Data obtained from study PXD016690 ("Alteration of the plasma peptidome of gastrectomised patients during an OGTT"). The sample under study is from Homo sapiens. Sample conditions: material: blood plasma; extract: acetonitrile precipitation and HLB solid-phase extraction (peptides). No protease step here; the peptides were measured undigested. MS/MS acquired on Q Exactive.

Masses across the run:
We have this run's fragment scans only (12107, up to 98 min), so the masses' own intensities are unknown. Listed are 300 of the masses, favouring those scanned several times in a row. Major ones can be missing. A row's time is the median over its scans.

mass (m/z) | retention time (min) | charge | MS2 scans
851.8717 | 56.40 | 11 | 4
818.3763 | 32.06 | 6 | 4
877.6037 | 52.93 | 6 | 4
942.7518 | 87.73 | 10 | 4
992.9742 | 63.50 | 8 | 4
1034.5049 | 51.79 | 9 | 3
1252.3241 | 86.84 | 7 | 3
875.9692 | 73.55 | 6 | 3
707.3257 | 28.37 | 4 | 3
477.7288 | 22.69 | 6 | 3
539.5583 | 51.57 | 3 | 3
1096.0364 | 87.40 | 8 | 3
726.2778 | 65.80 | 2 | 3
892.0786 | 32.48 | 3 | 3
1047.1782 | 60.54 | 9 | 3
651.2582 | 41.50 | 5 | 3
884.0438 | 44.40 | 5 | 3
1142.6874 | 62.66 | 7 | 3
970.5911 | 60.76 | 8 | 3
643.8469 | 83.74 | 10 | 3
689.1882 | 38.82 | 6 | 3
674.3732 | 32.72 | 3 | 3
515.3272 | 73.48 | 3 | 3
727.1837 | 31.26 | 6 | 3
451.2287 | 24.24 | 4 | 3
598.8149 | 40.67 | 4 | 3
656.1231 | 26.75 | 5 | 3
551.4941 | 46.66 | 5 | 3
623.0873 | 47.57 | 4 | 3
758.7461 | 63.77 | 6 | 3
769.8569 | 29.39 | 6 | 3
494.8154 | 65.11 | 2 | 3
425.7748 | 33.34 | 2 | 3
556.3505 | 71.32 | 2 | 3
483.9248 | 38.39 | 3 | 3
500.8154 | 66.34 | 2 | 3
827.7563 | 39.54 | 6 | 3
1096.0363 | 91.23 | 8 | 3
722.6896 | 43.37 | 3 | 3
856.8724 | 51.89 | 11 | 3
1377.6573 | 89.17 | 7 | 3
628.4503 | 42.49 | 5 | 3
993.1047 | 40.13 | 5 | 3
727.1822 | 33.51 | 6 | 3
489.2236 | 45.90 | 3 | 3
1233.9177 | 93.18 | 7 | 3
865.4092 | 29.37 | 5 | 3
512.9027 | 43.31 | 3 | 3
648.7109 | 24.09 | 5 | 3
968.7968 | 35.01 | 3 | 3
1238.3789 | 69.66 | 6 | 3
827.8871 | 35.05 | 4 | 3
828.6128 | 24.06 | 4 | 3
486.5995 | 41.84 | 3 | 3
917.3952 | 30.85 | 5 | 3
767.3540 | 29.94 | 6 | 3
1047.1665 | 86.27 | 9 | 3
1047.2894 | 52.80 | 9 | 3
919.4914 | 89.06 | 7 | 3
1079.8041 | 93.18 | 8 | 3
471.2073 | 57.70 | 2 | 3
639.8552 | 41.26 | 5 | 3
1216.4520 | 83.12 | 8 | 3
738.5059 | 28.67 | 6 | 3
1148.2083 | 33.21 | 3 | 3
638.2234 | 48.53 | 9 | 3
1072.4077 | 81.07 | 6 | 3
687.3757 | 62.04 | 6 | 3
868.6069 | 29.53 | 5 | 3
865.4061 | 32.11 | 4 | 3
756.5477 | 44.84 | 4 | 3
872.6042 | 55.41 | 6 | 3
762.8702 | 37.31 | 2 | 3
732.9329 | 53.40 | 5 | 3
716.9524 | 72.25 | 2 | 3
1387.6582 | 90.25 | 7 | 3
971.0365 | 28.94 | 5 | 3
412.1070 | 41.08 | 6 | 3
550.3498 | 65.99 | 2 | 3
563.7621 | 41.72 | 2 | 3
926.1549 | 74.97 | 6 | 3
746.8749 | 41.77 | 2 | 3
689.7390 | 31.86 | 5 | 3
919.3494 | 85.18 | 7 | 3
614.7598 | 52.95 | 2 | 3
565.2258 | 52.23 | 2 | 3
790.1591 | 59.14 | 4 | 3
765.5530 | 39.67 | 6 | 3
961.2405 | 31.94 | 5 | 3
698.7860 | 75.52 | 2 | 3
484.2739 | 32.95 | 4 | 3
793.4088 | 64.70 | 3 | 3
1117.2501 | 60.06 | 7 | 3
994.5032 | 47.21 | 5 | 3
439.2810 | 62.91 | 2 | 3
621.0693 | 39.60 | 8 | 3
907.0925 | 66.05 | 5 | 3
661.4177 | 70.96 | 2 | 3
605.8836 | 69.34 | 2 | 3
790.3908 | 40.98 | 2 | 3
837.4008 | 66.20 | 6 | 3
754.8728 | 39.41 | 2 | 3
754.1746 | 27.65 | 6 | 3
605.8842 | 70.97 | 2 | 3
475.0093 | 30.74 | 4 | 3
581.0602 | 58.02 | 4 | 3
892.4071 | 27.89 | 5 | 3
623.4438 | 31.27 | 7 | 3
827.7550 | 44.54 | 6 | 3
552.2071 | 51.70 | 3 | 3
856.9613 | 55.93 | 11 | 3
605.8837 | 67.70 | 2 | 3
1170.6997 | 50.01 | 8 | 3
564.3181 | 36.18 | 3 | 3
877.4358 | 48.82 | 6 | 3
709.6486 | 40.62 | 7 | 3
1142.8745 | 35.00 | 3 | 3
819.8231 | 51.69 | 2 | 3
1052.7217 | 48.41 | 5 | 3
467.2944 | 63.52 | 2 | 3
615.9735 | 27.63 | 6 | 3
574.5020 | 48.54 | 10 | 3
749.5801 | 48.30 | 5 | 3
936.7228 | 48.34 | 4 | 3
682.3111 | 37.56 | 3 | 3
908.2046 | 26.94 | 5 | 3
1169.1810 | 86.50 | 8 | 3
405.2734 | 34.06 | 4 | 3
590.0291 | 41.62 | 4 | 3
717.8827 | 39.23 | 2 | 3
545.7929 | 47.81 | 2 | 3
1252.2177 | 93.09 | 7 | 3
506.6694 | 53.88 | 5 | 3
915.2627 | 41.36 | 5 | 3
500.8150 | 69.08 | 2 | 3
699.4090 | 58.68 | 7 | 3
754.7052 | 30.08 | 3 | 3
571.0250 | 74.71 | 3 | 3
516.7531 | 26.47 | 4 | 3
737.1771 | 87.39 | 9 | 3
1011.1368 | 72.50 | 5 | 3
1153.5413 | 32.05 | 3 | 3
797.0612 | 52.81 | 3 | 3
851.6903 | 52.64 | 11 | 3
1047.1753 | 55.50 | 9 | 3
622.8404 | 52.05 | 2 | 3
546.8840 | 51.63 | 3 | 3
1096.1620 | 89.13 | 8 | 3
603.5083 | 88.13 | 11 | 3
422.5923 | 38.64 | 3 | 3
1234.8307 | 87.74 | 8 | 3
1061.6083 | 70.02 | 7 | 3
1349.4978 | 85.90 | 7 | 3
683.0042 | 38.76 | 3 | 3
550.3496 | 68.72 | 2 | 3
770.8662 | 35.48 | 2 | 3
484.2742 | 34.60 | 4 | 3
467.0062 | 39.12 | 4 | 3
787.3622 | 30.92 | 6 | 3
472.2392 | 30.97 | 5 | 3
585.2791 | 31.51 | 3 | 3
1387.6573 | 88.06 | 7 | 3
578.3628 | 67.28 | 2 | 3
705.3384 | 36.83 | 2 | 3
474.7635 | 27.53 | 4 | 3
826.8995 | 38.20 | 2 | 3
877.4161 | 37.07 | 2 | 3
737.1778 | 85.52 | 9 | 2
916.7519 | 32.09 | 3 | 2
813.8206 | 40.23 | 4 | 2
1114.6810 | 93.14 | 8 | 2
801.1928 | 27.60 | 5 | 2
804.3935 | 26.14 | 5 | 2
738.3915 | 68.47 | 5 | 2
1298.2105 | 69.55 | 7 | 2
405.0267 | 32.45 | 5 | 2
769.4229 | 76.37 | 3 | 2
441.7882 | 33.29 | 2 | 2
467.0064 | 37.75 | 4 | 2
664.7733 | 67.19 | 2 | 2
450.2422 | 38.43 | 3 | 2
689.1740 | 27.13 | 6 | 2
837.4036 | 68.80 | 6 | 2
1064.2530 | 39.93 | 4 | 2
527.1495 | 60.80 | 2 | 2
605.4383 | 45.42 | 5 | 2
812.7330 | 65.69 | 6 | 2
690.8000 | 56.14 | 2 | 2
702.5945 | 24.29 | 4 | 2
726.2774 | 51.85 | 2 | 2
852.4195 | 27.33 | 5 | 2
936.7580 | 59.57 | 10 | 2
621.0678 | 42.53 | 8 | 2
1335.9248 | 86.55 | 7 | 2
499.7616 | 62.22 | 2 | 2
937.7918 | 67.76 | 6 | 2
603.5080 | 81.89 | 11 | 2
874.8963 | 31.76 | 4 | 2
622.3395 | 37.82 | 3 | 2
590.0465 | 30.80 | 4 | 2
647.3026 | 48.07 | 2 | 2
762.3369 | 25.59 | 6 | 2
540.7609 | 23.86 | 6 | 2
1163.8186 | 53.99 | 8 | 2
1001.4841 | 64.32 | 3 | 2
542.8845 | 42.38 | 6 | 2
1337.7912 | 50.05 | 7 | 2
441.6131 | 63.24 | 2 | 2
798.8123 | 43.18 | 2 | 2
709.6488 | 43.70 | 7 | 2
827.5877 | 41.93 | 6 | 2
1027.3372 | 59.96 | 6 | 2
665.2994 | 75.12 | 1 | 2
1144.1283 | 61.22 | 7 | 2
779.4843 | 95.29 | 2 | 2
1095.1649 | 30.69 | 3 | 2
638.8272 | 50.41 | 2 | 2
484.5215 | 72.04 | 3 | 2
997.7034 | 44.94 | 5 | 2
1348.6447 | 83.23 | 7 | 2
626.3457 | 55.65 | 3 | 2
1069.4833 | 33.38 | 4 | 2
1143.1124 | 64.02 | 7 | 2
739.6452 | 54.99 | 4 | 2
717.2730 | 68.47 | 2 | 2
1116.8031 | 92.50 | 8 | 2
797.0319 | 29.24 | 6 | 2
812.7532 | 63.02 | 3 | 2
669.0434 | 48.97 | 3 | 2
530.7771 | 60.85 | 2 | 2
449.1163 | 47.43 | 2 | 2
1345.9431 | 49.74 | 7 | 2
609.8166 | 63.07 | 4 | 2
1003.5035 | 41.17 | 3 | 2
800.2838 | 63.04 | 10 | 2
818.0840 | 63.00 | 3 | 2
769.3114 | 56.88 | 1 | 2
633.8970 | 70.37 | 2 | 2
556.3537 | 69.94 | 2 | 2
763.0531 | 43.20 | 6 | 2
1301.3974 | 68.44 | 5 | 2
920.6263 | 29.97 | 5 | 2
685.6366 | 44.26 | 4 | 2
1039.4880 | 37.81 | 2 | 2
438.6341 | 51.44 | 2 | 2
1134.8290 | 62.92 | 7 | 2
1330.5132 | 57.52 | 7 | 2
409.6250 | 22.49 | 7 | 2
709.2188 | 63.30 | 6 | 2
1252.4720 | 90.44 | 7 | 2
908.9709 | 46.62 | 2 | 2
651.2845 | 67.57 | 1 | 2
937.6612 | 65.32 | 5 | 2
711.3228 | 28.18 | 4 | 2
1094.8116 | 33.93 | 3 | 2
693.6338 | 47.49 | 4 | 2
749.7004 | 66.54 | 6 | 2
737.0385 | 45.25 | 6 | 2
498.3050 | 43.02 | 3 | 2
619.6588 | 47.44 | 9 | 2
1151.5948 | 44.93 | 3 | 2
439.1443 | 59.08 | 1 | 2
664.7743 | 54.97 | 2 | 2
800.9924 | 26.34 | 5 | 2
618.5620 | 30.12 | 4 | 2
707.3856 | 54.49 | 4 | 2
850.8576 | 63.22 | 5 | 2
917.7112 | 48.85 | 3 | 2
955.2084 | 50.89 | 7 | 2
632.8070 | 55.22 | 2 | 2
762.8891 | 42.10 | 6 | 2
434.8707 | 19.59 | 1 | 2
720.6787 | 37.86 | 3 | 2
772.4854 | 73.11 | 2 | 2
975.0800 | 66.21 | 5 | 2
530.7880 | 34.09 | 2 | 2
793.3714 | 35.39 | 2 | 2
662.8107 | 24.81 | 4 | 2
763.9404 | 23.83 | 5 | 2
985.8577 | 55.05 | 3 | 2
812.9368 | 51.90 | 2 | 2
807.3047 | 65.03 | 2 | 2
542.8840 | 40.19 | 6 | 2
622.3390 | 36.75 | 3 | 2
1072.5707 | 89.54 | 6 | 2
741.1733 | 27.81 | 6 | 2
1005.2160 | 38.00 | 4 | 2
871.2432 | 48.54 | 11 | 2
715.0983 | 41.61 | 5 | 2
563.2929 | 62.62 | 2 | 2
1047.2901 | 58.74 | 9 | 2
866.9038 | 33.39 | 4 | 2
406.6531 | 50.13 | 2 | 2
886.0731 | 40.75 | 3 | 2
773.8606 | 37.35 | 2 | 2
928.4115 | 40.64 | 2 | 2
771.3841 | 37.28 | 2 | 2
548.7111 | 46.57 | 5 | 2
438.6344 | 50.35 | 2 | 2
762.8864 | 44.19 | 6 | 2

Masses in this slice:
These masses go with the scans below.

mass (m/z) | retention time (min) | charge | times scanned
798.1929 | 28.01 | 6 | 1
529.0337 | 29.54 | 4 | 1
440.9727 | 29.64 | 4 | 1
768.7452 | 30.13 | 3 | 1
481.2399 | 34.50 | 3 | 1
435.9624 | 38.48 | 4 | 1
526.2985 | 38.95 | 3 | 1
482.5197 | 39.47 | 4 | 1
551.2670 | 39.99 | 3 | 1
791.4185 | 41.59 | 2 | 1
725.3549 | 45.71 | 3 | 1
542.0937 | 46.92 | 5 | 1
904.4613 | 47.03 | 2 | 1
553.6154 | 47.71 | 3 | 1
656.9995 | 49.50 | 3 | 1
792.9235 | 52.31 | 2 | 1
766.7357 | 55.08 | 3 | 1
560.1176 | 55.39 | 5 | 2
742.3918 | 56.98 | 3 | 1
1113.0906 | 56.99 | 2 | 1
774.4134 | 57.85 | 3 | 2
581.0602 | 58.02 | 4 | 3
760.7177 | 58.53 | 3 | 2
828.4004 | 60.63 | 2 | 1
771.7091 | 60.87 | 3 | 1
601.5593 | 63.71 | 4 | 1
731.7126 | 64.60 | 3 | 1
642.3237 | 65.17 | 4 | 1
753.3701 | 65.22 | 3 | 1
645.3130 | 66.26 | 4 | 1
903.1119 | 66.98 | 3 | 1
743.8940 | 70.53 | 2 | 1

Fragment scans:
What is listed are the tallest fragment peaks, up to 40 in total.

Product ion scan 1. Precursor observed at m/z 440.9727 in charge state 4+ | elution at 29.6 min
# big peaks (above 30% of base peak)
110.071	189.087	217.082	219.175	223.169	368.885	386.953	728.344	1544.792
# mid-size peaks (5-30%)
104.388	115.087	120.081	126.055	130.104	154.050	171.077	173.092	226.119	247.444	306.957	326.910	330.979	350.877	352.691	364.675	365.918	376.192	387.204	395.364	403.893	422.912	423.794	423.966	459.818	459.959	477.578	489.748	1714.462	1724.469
Candidates, best first: {"SEPQEVLHIGSAHNRS": "90%"}
Fragment assignments: imm. H (110.071); a2 (189.087); b2 (217.082); internal PQ (226.119); y7^2 (364.675); y3 (376.192); y14^4 (386.953); y14^4 iso1 (387.204); y9^2 (489.748); y7 (728.344); y14 (1544.792)

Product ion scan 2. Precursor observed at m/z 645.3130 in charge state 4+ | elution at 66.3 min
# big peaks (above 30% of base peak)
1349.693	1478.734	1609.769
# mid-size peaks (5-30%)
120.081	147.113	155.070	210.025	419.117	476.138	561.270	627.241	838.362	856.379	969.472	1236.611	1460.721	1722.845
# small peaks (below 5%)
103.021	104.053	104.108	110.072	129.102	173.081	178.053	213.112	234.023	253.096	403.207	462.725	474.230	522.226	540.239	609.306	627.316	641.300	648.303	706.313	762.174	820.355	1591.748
Candidates, best first: {"DSHSLTTNIMEILRGDFSSANNR": "90%"}
Fragment assignments: imm. M (104.053); imm. H (110.072); imm. F (120.081); y3 (403.207); b5-H2O (522.226); b5 (540.239); y5 (561.270); b6 (641.300); y6 (648.303); b8-H2O (838.362); b8 (856.379); b9 (969.472); y11 (1236.611); y12 (1349.693); y13-H2O (1460.721); y13 (1478.734); y14-H2O (1591.748); y14 (1609.769); y15 (1722.845)

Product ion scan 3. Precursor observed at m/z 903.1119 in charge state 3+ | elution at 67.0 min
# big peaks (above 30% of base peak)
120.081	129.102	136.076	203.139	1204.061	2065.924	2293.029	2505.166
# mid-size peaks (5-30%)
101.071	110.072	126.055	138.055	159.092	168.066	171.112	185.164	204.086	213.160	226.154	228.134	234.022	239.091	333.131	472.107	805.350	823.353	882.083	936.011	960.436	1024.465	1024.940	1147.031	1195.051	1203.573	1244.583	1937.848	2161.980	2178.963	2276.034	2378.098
Candidates, best first: {"ESPKEHDPFTYDYQSLQIGGLVIA": "90%"}
Fragment assignments: imm. Q (101.071); imm. H (110.072); imm. F (120.081); imm. Y (136.076); internal IG (171.112); internal LV-CO (185.164); y2 (203.139); internal LV (213.160); internal PK (226.154); internal IGG (228.134); b13^2 (805.350); b7 (823.353); b16-H2O^2 (960.436); b17-H2O^2 (1024.465); b17-NH3^2 (1024.940); b20^2 (1147.031); b21-NH3^2 (1195.051); b21^2 (1203.573); b22-NH3^2 (1244.583); b16 (1937.848); b17 (2065.924); b18-NH3 (2161.980); b18 (2178.963); b20-NH3 (2276.034); b20 (2293.029); b22 (2505.166)

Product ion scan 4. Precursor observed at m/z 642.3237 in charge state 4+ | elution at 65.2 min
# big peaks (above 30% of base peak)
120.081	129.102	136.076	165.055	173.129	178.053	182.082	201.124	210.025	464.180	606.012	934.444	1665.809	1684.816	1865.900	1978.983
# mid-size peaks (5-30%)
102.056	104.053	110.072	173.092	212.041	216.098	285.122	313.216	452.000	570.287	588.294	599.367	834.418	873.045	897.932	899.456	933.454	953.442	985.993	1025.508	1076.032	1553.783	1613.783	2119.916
Candidates, best first: {"LSNTTAIAEAWARLDHKFDLMY": "90%"}
Fragment assignments: imm. E (102.056); imm. M (104.053); imm. H (110.072); imm. F (120.081); imm. Y (136.076); internal TA (173.092); a2 (173.129); y1 (182.082); b2 (201.124); internal NT (216.098); b6-H2O (570.287); b6 (588.294); y14^2 (897.932); y15^2 (933.454); y7 (953.442); y17^2 (1025.508); y18^2 (1076.032); y13 (1665.809); y15 (1865.900); y16 (1978.983)

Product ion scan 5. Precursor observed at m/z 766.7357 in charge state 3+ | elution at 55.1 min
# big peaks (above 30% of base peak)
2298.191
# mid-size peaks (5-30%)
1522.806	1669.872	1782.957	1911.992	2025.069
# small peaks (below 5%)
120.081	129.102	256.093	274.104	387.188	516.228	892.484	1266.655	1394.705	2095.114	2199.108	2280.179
Candidates, best first: {"DSALEIFKQASAFSRASQRSV": "90%"}
Fragment assignments: imm. F (120.081); b3-H2O (256.093); b3 (274.104); b4 (387.188); b5 (516.228); y12 (1266.655); y13 (1394.705); y14 (1522.806); y15 (1669.872); y16 (1782.957); y17 (1911.992); y18 (2025.069); prec (2298.191)

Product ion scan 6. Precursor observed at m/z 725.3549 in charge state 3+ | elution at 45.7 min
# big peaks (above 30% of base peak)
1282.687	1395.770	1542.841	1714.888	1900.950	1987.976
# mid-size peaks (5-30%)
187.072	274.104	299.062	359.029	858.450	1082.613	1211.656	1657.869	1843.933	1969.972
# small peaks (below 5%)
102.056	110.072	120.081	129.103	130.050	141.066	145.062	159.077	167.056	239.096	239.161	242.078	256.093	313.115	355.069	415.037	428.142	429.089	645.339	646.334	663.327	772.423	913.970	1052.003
Candidates, best first: {"ADSGEGDFLAEGGGVRGPRVVE": "99%"}
Fragment assignments: imm. E (102.056); imm. F (120.081); y1-H2O (130.050); internal SG (145.062); a2 (159.077); b2 (187.072); b3-H2O (256.093); b3 (274.104); b4-H2O (313.115); y21^2 (1052.003); y11 (1082.613); y12 (1211.656); y13 (1282.687); y14 (1395.770); y15 (1542.841); y16 (1657.869); y17 (1714.888); y18 (1843.933); y19 (1900.950); y20-H2O (1969.972); y20 (1987.976)

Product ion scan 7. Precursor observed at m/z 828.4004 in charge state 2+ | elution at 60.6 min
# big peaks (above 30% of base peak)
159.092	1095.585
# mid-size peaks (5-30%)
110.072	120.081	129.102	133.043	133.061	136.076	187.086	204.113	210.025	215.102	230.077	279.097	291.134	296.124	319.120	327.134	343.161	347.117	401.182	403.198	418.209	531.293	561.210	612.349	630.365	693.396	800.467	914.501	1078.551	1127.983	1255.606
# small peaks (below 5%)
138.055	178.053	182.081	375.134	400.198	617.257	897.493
Candidates, best first: {"VDWC(+57.02)PTGFKVGINY": "99%"}
Fragment assignments: imm. F (120.081); imm. C(cam) (133.043); imm. Y (136.076); imm. W (159.092); y1 (182.081); b2 (215.102); y2-NH3 (279.097); y2 (296.124); internal WC(+57.02)-CO (319.120); internal WC(+57.02) (347.117); b3 (401.182); internal PTGF (403.198); internal PTGFK (531.293); b4 (561.210); internal PTGFKV (630.365); y6 (693.396); y8 (897.493); y10-NH3 (1078.551); y10 (1095.585); y11 (1255.606)

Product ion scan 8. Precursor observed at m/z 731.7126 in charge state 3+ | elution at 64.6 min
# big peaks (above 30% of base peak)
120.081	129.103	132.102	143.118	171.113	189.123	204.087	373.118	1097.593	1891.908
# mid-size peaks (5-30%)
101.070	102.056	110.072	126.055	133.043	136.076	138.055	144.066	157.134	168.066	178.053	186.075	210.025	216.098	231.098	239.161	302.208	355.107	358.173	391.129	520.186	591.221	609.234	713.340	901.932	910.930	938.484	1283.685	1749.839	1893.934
Candidates, best first: {"ETC(+57.02)FAEEGKKLVAASQAALGL": "90%"}
Fragment assignments: imm. Q (101.070); a1 (102.056); imm. F (120.081); y1 (132.102); imm. C(cam) (133.043); y2-H2O (171.113); y2 (189.123); internal SQ (216.098); b2 (231.098); y3 (302.208); internal AASQ (358.173); b3-H2O (373.118); b3 (391.129); b4-H2O (520.186); b5-H2O (591.221); b5 (609.234); b17-H2O^2 (901.932); b16 (1749.839); b18 (1891.908)

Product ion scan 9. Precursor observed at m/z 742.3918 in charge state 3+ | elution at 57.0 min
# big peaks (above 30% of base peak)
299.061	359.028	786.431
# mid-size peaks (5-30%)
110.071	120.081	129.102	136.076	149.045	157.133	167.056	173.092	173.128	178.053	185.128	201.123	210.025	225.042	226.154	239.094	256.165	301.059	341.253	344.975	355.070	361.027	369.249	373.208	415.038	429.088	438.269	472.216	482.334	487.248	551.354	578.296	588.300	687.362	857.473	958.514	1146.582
Candidates, best first: {"IAALLSPYSYSTTAVVTNPKE": "99%"}
Fragment assignments: imm. Y (136.076); a2 (157.133); b2 (185.128); b3 (256.165); a4 (341.253); b4 (369.249); y3 (373.208); b5 (482.334); y4 (487.248); b6-H2O (551.354); y5 (588.300); y6 (687.362); y7 (786.431); y8 (857.473); y9 (958.514); y11 (1146.582)

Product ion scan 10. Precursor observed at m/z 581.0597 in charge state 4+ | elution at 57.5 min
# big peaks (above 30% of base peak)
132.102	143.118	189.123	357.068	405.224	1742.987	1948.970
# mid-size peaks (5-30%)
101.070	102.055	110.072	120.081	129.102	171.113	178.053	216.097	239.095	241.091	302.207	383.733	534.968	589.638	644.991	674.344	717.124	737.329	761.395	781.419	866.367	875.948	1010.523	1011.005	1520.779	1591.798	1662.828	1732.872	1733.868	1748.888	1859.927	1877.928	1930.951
Compared with scan 8, the neutral mass is about 128.09 Da heavier. Shared peaks include scan 8's y1, y2 and y3. Moved by the same mass: scan 8's b5 to 737.329 (b6 here), b16 to 1877.928 (b17 here).
Candidates, best first: {"KETC(+57.02)FAEEGKKLVAASQAALGL": "90%"}
Fragment assignments: imm. Q (101.070); imm. E (102.055); imm. F (120.081); y1 (132.102); y2-H2O (171.113); y2 (189.123); internal SQ (216.097); y3 (302.207); b6 (737.329); b7 (866.367); b19^2 (1010.523); b13 (1520.779); b14 (1591.798); b15 (1662.828); b16-NH3 (1732.872); b16-NH3 iso1 (1733.868); b17-H2O (1859.927); b17 (1877.928); b18-H2O (1930.951); b18 (1948.970)

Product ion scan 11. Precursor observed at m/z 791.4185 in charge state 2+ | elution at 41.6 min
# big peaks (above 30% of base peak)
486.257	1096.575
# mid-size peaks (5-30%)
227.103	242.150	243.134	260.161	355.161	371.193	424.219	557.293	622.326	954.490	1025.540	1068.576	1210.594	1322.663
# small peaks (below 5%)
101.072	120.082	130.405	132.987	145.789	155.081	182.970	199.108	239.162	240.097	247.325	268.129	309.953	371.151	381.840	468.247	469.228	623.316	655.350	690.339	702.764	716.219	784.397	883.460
Candidates, best first: {"LQARADEVAAAPEQI": "99%"}
Fragment assignments: imm. Q (101.072); internal PE-CO (199.108); internal PE (227.103); b2 (242.150); y2-NH3 (243.134); y2 (260.161); internal PEQ (355.161); y3-H2O (371.193); y4-H2O (468.247); y4-NH3 (469.228); y4 (486.257); y5 (557.293); b6 (655.350); b7 (784.397); b8 (883.460); b9 (954.490); b10 (1025.540); a11 (1068.576); b11 (1096.575); b13 (1322.663)

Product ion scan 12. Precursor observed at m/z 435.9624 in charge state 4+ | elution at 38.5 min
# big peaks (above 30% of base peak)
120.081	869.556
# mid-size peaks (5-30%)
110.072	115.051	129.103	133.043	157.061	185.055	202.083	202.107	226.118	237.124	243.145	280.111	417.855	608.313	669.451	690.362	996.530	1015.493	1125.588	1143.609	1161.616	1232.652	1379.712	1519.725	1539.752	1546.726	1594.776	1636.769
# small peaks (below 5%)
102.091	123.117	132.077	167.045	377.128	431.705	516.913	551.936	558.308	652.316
Candidates, best first: {"SNC(+57.02)FAIRHFENKFA": "99%"}
Fragment assignments: imm. H (110.072); imm. F (120.081); imm. C(cam) (133.043); b2-NH3 (185.055); b2 (202.083); y2 (237.124); internal NK (243.145); prec-NH3^4 (431.705); y13^3 (551.936); y11^2 (690.362); y9-H2O (1143.609); y9 (1161.616); y10 (1232.652); y11 (1379.712); y12 (1539.752); y13-NH3 (1636.769)

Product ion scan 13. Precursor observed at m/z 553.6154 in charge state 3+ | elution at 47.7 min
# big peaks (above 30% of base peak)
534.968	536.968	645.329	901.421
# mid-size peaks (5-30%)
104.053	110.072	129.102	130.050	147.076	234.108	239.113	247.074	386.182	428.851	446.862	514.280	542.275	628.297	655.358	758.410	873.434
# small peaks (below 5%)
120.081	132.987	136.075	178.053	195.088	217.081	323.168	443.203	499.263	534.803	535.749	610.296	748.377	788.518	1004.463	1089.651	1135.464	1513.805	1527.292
Candidates, best first: {"THFGVLMDLPRSASQ": "99%"}
Fragment assignments: imm. M (104.053); imm. H (110.072); imm. F (120.081); y1-NH3 (130.050); y1 (147.076); y2-NH3 (217.081); y2 (234.108); b2 (239.113); internal MD (247.074); y6^2 (323.168); b3 (386.182); b4 (443.203); internal PRSAS (499.263); b5 (542.275); y6-NH3 (628.297); y6 (645.329); b6 (655.358); b14-NH3^2 (748.377); y7 (758.410); y8 (873.434); b8 (901.421)

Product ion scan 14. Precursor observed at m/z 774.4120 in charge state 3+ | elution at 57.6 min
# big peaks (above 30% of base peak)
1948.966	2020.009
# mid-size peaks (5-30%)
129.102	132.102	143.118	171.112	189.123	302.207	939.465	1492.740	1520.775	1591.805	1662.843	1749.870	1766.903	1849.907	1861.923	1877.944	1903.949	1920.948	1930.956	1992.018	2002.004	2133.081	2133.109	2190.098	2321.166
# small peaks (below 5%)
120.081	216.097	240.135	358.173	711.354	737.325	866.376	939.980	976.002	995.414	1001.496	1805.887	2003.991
The same neutral mass as scan 10, in a different charge state and at about the same time. The peaks in common include that scan's b13, b14, b15, b17, b18, y1, y2 and y3.
Candidates, best first: {"KETC(+57.02)FAEEGKKLVAASQAALGL": "99%"}
Fragment assignments: imm. F (120.081); y1 (132.102); y2-H2O (171.112); y2 (189.123); internal SQ (216.097); b2-H2O (240.135); y3 (302.207); internal AASQ (358.173); b12^2 (711.354); b6 (737.325); b7 (866.376); b17^2 (939.465); b8 (995.414); b19-H2O^2 (1001.496); b13 (1520.775); b14 (1591.805); b15 (1662.843); b16 (1749.870); b17 (1877.944); b18-H2O (1930.956); b18 (1948.966); a19 (1992.018); b19-H2O (2002.004); b19 (2020.009); b20 (2133.109); b21 (2190.098)

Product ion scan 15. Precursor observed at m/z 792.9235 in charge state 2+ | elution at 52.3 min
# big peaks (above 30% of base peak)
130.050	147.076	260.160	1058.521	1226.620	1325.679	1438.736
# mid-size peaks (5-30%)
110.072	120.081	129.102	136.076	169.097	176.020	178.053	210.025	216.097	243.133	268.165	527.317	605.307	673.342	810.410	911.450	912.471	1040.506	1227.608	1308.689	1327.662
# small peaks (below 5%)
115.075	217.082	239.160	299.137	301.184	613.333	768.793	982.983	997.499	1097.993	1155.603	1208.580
Candidates, best first: {"SGALTSGVHTFPAVLQ": "99%"}
Fragment assignments: imm. H (110.072); imm. F (120.081); y1-NH3 (130.050); y1 (147.076); internal PA (169.097); b3 (216.097); y2-NH3 (243.133); y2 (260.160); internal PAV (268.165); y5 (527.317); b8 (673.342); b9 (810.410); b10 (911.450); b11-H2O (1040.506); b11 (1058.521); y11 (1155.603); b13 (1226.620); b14 (1325.679)

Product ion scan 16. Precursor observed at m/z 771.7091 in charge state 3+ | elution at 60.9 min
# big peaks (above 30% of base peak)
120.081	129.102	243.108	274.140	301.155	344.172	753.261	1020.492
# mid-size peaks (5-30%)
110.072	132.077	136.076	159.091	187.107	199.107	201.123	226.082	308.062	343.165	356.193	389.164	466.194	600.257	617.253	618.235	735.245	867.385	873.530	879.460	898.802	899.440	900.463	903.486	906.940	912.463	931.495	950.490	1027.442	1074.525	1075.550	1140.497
Candidates, best first: {"NQIGAKFWEVISDEHGIDPTG": "90%"}
Fragment assignments: imm. H (110.072); imm. F (120.081); imm. W (159.091); internal PT (199.107); internal IS (201.123); b2-NH3 (226.082); b2 (243.108); y3 (274.140); b3 (356.193); y4 (389.164); y16-NH3^2 (906.940); b18^2 (1020.492); y10 (1027.442); b9 (1074.525); y11 (1140.497)

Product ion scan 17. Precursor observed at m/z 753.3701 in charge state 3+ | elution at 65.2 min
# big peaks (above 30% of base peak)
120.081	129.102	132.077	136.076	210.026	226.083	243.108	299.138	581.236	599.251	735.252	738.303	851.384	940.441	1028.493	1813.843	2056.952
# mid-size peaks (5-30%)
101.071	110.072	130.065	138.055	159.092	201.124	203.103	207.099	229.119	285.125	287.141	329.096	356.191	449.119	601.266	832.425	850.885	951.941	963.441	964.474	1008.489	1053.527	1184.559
Candidates, best first: {"NQIGAKFWEMIGEEHGIDLA": "90%"}
Fragment assignments: imm. Q (101.071); imm. H (110.072); imm. F (120.081); imm. W (159.092); b2-NH3 (226.083); b2 (243.108); b3 (356.191); y9 (940.441); y17^2 (951.941); y18^2 (1008.489); b18^2 (1028.493); y10 (1053.527); y11 (1184.559)

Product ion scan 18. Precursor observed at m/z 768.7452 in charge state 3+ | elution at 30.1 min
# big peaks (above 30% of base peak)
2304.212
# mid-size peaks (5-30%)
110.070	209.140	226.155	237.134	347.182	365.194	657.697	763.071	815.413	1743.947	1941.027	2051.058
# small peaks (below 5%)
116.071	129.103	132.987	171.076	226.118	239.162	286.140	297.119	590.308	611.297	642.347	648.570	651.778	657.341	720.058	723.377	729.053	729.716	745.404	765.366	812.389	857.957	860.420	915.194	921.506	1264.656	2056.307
Candidates, best first: {"HVQPQPQPKPQVQLHVQSQT": "90%"}
Fragment assignments: imm. H (110.070); a2 (209.140); b2 (237.134); b3-H2O (347.182); b3 (365.194); b5 (590.308); y13^2 (745.404); prec-NH3^3 (763.071); b7 (815.413); y15^2 (857.957); b16^2 (921.506); y11 (1264.656); y18-NH3 (2051.058); prec (2304.212)

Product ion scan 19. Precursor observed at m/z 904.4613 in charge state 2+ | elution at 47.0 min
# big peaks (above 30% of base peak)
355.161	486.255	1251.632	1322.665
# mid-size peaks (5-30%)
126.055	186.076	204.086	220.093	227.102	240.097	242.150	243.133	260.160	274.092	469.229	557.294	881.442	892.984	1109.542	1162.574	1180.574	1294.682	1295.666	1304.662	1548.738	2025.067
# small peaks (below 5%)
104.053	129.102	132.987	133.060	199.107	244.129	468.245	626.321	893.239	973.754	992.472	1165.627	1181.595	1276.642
Relative to scan 11, this peptide measures about 226.09 Da heavier. The peaks in common include that scan's y2, y4 and y5. Moved by the same mass: scan 11's b2 to 468.245 (b4 here), b6 to 881.442 (b8 here), b8 to 1109.542 (b10 here), b9 to 1180.574 (b11 here), b10 to 1251.632 (b12 here).
Candidates, best first: {"EPLQARADEVAAAPEQI": "98%"}
Fragment assignments: a2 (199.107); b2 (227.102); y2-H2O (242.150); y2-NH3 (243.133); y2 (260.160); internal PEQ (355.161); b4 (468.245); y4-NH3 (469.229); y4 (486.255); y5 (557.294); b12^2 (626.321); b8 (881.442); b9-H2O (992.472); b10 (1109.542); b11-H2O (1162.574); b11 (1180.574); b12 (1251.632); b13-H2O (1304.662); b13 (1322.665); b15 (1548.738)

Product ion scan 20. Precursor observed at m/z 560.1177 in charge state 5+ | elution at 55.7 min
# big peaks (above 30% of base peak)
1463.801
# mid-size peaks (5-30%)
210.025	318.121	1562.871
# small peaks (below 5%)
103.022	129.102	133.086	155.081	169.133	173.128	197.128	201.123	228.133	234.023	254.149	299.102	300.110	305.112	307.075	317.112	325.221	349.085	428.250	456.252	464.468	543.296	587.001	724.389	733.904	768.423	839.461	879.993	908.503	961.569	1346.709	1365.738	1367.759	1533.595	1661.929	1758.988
Candidates, best first: {"RASVERRLSRHDVVILDSLNYIKG": "60%"}
Fragment assignments: internal LS-CO (173.128); internal LS (201.123); b7^2 (428.250); b5 (543.296); b12 (1463.801); b13 (1562.871); b14 (1661.929)

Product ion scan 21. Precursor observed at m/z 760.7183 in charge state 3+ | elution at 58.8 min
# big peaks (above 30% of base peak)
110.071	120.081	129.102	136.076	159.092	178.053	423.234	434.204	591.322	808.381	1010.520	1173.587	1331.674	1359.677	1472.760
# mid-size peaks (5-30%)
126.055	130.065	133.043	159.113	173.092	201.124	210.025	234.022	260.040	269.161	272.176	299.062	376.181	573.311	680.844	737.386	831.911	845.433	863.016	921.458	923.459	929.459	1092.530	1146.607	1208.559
Candidates, best first: {"PPYPRSIAQYWLGC(+57.02)PAPGHL": "90%"}
Fragment assignments: imm. H (110.071); imm. C(cam) (133.043); imm. Y (136.076); imm. W (159.092); internal SI (201.124); y2 (269.161); y7^2 (376.181); y4 (423.234); y6 (591.322); y8 (808.381); y9 (921.458); b16^2 (929.459); b10 (1173.587); b11 (1359.677); b12 (1472.760)

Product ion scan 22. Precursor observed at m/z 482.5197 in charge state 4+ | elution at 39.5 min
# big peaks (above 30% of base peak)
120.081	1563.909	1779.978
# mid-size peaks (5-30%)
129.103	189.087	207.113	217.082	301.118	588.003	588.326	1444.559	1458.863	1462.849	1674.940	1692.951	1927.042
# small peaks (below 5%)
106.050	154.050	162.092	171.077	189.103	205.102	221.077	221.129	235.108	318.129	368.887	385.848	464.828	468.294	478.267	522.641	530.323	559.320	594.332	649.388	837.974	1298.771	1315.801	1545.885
Candidates, best first: {"FSETFQKVKEKLKIDS": "99%"}
Fragment assignments: y1 (106.050); imm. F (120.081); internal SE-CO (189.087); a2 (207.113); internal SE (217.082); y2 (221.077); b2 (235.108); internal SET (318.129); prec-NH3^4 (478.267); y9^2 (530.323); y11-H2O^2 (649.388); y14-H2O^2 (837.974); y11-NH3 (1298.771); y11 (1315.801); y12 (1462.849); y13-H2O (1545.885); y13 (1563.909); y14-H2O (1674.940); y14 (1692.951); y15 (1779.978); prec (1927.042)

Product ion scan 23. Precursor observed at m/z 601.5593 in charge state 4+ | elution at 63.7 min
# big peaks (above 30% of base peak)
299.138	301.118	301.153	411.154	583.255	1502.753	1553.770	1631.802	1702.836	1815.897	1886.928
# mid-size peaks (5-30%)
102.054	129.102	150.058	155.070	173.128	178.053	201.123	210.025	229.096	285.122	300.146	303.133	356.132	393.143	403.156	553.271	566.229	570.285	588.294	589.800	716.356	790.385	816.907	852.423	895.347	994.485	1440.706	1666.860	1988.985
Against scan 4, the neutral mass is about 163.06 Da lighter. Shared peaks include that scan's b2 and b6. Shifted by that mass, divided by the ion's charge: that scan's y7 to 790.385 (y6 here), y13 to 1502.753 (y12 here), y15 to 1702.836 (y14 here), y16 to 1815.897 (y15 here), y18^2 to 994.485 (y17^2 here).
Candidates, best first: {"LSNTTAIAEAWARLDHKFDLM": "90%"}
Fragment assignments: imm. E (102.054); y1 (150.058); a2 (173.128); b2 (201.123); b6-H2O (570.285); b6 (588.294); y11^2 (716.356); y6 (790.385); y17^2 (994.485); y12 (1502.753); y13 (1631.802); y14 (1702.836); y15 (1815.897); y16 (1886.928)

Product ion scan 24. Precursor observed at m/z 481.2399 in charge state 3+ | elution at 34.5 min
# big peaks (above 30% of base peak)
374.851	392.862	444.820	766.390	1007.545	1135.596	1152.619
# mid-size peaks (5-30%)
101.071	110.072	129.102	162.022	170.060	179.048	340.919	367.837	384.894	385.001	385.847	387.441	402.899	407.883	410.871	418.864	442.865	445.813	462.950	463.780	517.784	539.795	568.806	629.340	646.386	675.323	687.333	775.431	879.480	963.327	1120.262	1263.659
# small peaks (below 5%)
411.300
Candidates, best first: {"MREIVHIQAGQC(+57.02)": "50%", "MREIVHLQAGQC(+57.02)": "50%"}
Mass alone cannot separate the I and L versions.
Fragment assignments (first sequence): imm. Q (101.071); imm. H (110.072); y1 (179.048); b9^2 (539.795); b5 (629.340); b6 (766.390); b7 (879.480); b8 (1007.545); b10 (1135.596); b11 (1263.659)

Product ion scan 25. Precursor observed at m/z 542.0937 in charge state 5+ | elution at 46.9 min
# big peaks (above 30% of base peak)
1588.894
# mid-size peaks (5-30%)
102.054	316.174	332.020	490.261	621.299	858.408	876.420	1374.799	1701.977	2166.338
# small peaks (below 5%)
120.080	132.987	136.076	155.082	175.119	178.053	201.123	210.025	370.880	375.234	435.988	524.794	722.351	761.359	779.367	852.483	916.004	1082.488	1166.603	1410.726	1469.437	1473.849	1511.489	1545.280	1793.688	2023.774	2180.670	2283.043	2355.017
Candidates, best first: {"AYGRKYVPRAVLVDLEPGTMDSIR": "90%"}
Fragment assignments: imm. E (102.054); imm. Y (136.076); internal PG (155.082); y1 (175.119); internal SI (201.123); y3 (375.234); y4 (490.261); y5 (621.299); y6 (722.351); y7-H2O (761.359); y7 (779.367); y8-H2O (858.408); y8 (876.420); b16^2 (916.004); b21^2 (1166.603); b12 (1374.799); b13 (1473.849); b14 (1588.894); b15 (1701.977)

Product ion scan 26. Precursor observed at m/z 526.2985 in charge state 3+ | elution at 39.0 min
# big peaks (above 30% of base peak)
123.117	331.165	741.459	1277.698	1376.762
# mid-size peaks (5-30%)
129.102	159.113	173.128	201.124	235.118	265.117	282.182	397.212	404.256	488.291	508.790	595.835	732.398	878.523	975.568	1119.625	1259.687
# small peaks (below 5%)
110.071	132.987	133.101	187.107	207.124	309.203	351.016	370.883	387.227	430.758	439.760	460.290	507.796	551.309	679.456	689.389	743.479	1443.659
Candidates, best first: {"LSVSAGSPHPAIARLT": "99%"}
Fragment assignments: imm. H (110.071); internal SV-CO (159.113); a2 (173.128); internal SV (187.107); b2 (201.124); internal PH-CO (207.124); internal PH (235.118); b3-H2O (282.182); b4 (387.227); y8-H2O^2 (430.758); y8^2 (439.760); y4 (460.290); y9^2 (488.291); y11-H2O^2 (551.309); y12^2 (595.835); y15^2 (732.398); y7 (741.459); y8 (878.523); y9 (975.568); y11 (1119.625); y13-H2O (1259.687); y13 (1277.698); y14 (1376.762)

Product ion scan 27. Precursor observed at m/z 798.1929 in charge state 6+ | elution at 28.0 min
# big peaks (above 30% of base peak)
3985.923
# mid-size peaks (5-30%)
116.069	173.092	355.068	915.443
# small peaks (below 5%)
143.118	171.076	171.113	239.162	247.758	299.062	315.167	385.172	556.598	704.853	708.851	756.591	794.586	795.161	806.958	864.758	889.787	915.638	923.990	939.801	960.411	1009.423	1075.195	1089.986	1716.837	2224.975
Candidates, best first: no confident match

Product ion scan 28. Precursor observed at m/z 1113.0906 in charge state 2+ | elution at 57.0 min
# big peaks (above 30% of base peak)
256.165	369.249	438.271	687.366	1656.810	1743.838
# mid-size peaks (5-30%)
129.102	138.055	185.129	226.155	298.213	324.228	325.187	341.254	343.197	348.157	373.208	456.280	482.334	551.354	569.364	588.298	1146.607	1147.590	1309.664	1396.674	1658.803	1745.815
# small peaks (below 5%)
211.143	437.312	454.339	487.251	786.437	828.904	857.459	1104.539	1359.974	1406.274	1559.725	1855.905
The same neutral mass as scan 9, at another charge and at about the same time. Recurring here: scan 9's b4, b5, y3, y4, y5, y6, y7 and y11.
Candidates, best first: {"IAALLSPYSYSTTAVVTNPKE": "99%"}
Fragment assignments: b2 (185.129); internal PK (226.155); b3 (256.165); internal ALL (298.213); a4 (341.254); internal SPY (348.157); b4 (369.249); y3 (373.208); a5 (454.339); b5 (482.334); y4 (487.251); b6-H2O (551.354); b6 (569.364); y5 (588.298); y6 (687.366); y7 (786.437); y15^2 (828.904); y11 (1146.607); y12 (1309.664); y15 (1656.810); y16 (1743.838)

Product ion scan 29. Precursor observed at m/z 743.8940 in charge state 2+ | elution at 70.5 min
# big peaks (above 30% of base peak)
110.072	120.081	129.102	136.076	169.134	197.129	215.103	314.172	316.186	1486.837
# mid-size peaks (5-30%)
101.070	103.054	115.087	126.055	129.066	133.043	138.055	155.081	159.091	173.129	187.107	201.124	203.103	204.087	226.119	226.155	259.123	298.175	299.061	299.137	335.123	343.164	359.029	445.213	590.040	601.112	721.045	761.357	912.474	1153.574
Candidates, best first: {"DVVMTQSPLSLPVT": "90%"}
Fragment assignments: imm. Q (101.070); a2 (187.107); y2-H2O (201.124); b2 (215.103); y3-H2O (298.175); b3 (314.172); y3 (316.186); b4 (445.213); b7 (761.357)

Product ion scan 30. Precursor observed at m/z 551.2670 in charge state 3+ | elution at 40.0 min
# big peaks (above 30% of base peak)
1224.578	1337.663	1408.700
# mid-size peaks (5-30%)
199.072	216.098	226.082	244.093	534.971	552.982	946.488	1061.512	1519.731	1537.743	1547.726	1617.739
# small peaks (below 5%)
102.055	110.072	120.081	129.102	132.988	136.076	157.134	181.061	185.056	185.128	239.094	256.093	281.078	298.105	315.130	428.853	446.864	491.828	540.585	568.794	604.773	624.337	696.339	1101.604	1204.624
Candidates, best first: {"NEAIYDIC(+57.02)RRNLD": "99%"}
Fragment assignments: imm. E (102.055); imm. Y (136.076); internal AI-CO (157.134); internal AI (185.128); a2 (216.098); b2-H2O (226.082); b2 (244.093); b3-NH3 (298.105); b3 (315.130); y11-NH3^2 (696.339); y7 (946.488); y8 (1061.512); y9 (1224.578); y10 (1337.663); y11 (1408.700); y12-H2O (1519.731); y12 (1537.743)

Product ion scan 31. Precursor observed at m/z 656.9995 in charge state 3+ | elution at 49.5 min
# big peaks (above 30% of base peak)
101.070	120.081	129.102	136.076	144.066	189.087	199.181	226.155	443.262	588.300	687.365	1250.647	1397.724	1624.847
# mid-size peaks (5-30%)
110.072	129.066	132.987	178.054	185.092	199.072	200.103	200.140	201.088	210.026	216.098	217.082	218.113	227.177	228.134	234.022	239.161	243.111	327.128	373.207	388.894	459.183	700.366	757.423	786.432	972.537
Candidates, best first: {"DTQNIFFMSKVTNPKQA": "99%"}
Fragment assignments: imm. Q (101.070); imm. F (120.081); a2 (189.087); b2-H2O (199.072); y2-H2O (200.103); internal NI-CO (200.140); y2-NH3 (201.088); internal TN (216.098); b2 (217.082); y2 (218.113); internal PK (226.155); internal NI (228.134); internal QN (243.111); b3-H2O (327.128); y4 (443.262); b4 (459.183); y7 (757.423); y9 (972.537); y11 (1250.647); y12 (1397.724); y14 (1624.847)

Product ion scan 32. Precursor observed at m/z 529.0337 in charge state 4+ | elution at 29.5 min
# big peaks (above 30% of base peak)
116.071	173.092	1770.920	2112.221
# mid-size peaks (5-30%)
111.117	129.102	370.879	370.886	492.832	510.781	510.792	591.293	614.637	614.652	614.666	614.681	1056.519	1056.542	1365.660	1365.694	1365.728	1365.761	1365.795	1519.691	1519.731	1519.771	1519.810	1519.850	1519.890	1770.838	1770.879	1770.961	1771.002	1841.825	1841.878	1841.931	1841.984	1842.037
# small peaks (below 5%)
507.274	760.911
Candidates, best first: {"KGAAGEPGKAGERGVPGPPGAVGP": "90%"}
Fragment assignments: y1 (116.071); y2 (173.092); b17^3 (507.274); b21^3 (614.652); b15 (1365.728); b17 (1519.810); b20 (1770.920); b21 (1841.984)

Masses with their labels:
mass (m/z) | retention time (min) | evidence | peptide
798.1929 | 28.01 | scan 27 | not assigned
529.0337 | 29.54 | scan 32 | KGAAGEPGKAGERGVPGPPGAVGP
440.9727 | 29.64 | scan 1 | SEPQEVLHIGSAHNRS
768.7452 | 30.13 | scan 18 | HVQPQPQPKPQVQLHVQSQT
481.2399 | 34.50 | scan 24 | MREIVHIQAGQC(+57.02) (I or L uncertain)
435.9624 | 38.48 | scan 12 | SNC(+57.02)FAIRHFENKFA
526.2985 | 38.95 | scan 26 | LSVSAGSPHPAIARLT
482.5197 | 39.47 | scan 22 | FSETFQKVKEKLKIDS
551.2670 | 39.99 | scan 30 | NEAIYDIC(+57.02)RRNLD
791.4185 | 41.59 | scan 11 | LQARADEVAAAPEQI
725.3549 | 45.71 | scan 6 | ADSGEGDFLAEGGGVRGPRVVE
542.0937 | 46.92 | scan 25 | AYGRKYVPRAVLVDLEPGTMDSIR
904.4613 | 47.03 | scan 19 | EPLQARADEVAAAPEQI
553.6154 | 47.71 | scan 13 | THFGVLMDLPRSASQ
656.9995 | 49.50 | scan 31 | DTQNIFFMSKVTNPKQA
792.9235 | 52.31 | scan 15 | SGALTSGVHTFPAVLQ
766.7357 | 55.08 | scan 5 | DSALEIFKQASAFSRASQRSV
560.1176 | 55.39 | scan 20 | RASVERRLSRHDVVILDSLNYIKG (uncertain)
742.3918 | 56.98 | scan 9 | IAALLSPYSYSTTAVVTNPKE
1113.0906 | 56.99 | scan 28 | IAALLSPYSYSTTAVVTNPKE
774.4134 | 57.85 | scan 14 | KETC(+57.02)FAEEGKKLVAASQAALGL
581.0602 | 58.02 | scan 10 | KETC(+57.02)FAEEGKKLVAASQAALGL
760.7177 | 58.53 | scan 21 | PPYPRSIAQYWLGC(+57.02)PAPGHL
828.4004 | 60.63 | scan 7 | VDWC(+57.02)PTGFKVGINY
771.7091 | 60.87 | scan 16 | NQIGAKFWEVISDEHGIDPTG
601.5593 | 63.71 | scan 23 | LSNTTAIAEAWARLDHKFDLM
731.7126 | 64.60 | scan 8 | ETC(+57.02)FAEEGKKLVAASQAALGL
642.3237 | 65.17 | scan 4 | LSNTTAIAEAWARLDHKFDLMY
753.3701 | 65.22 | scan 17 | NQIGAKFWEMIGEEHGIDLA
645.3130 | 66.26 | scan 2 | DSHSLTTNIMEILRGDFSSANNR
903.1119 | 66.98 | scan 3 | ESPKEHDPFTYDYQSLQIGGLVIA
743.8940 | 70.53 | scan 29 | DVVMTQSPLSLPVT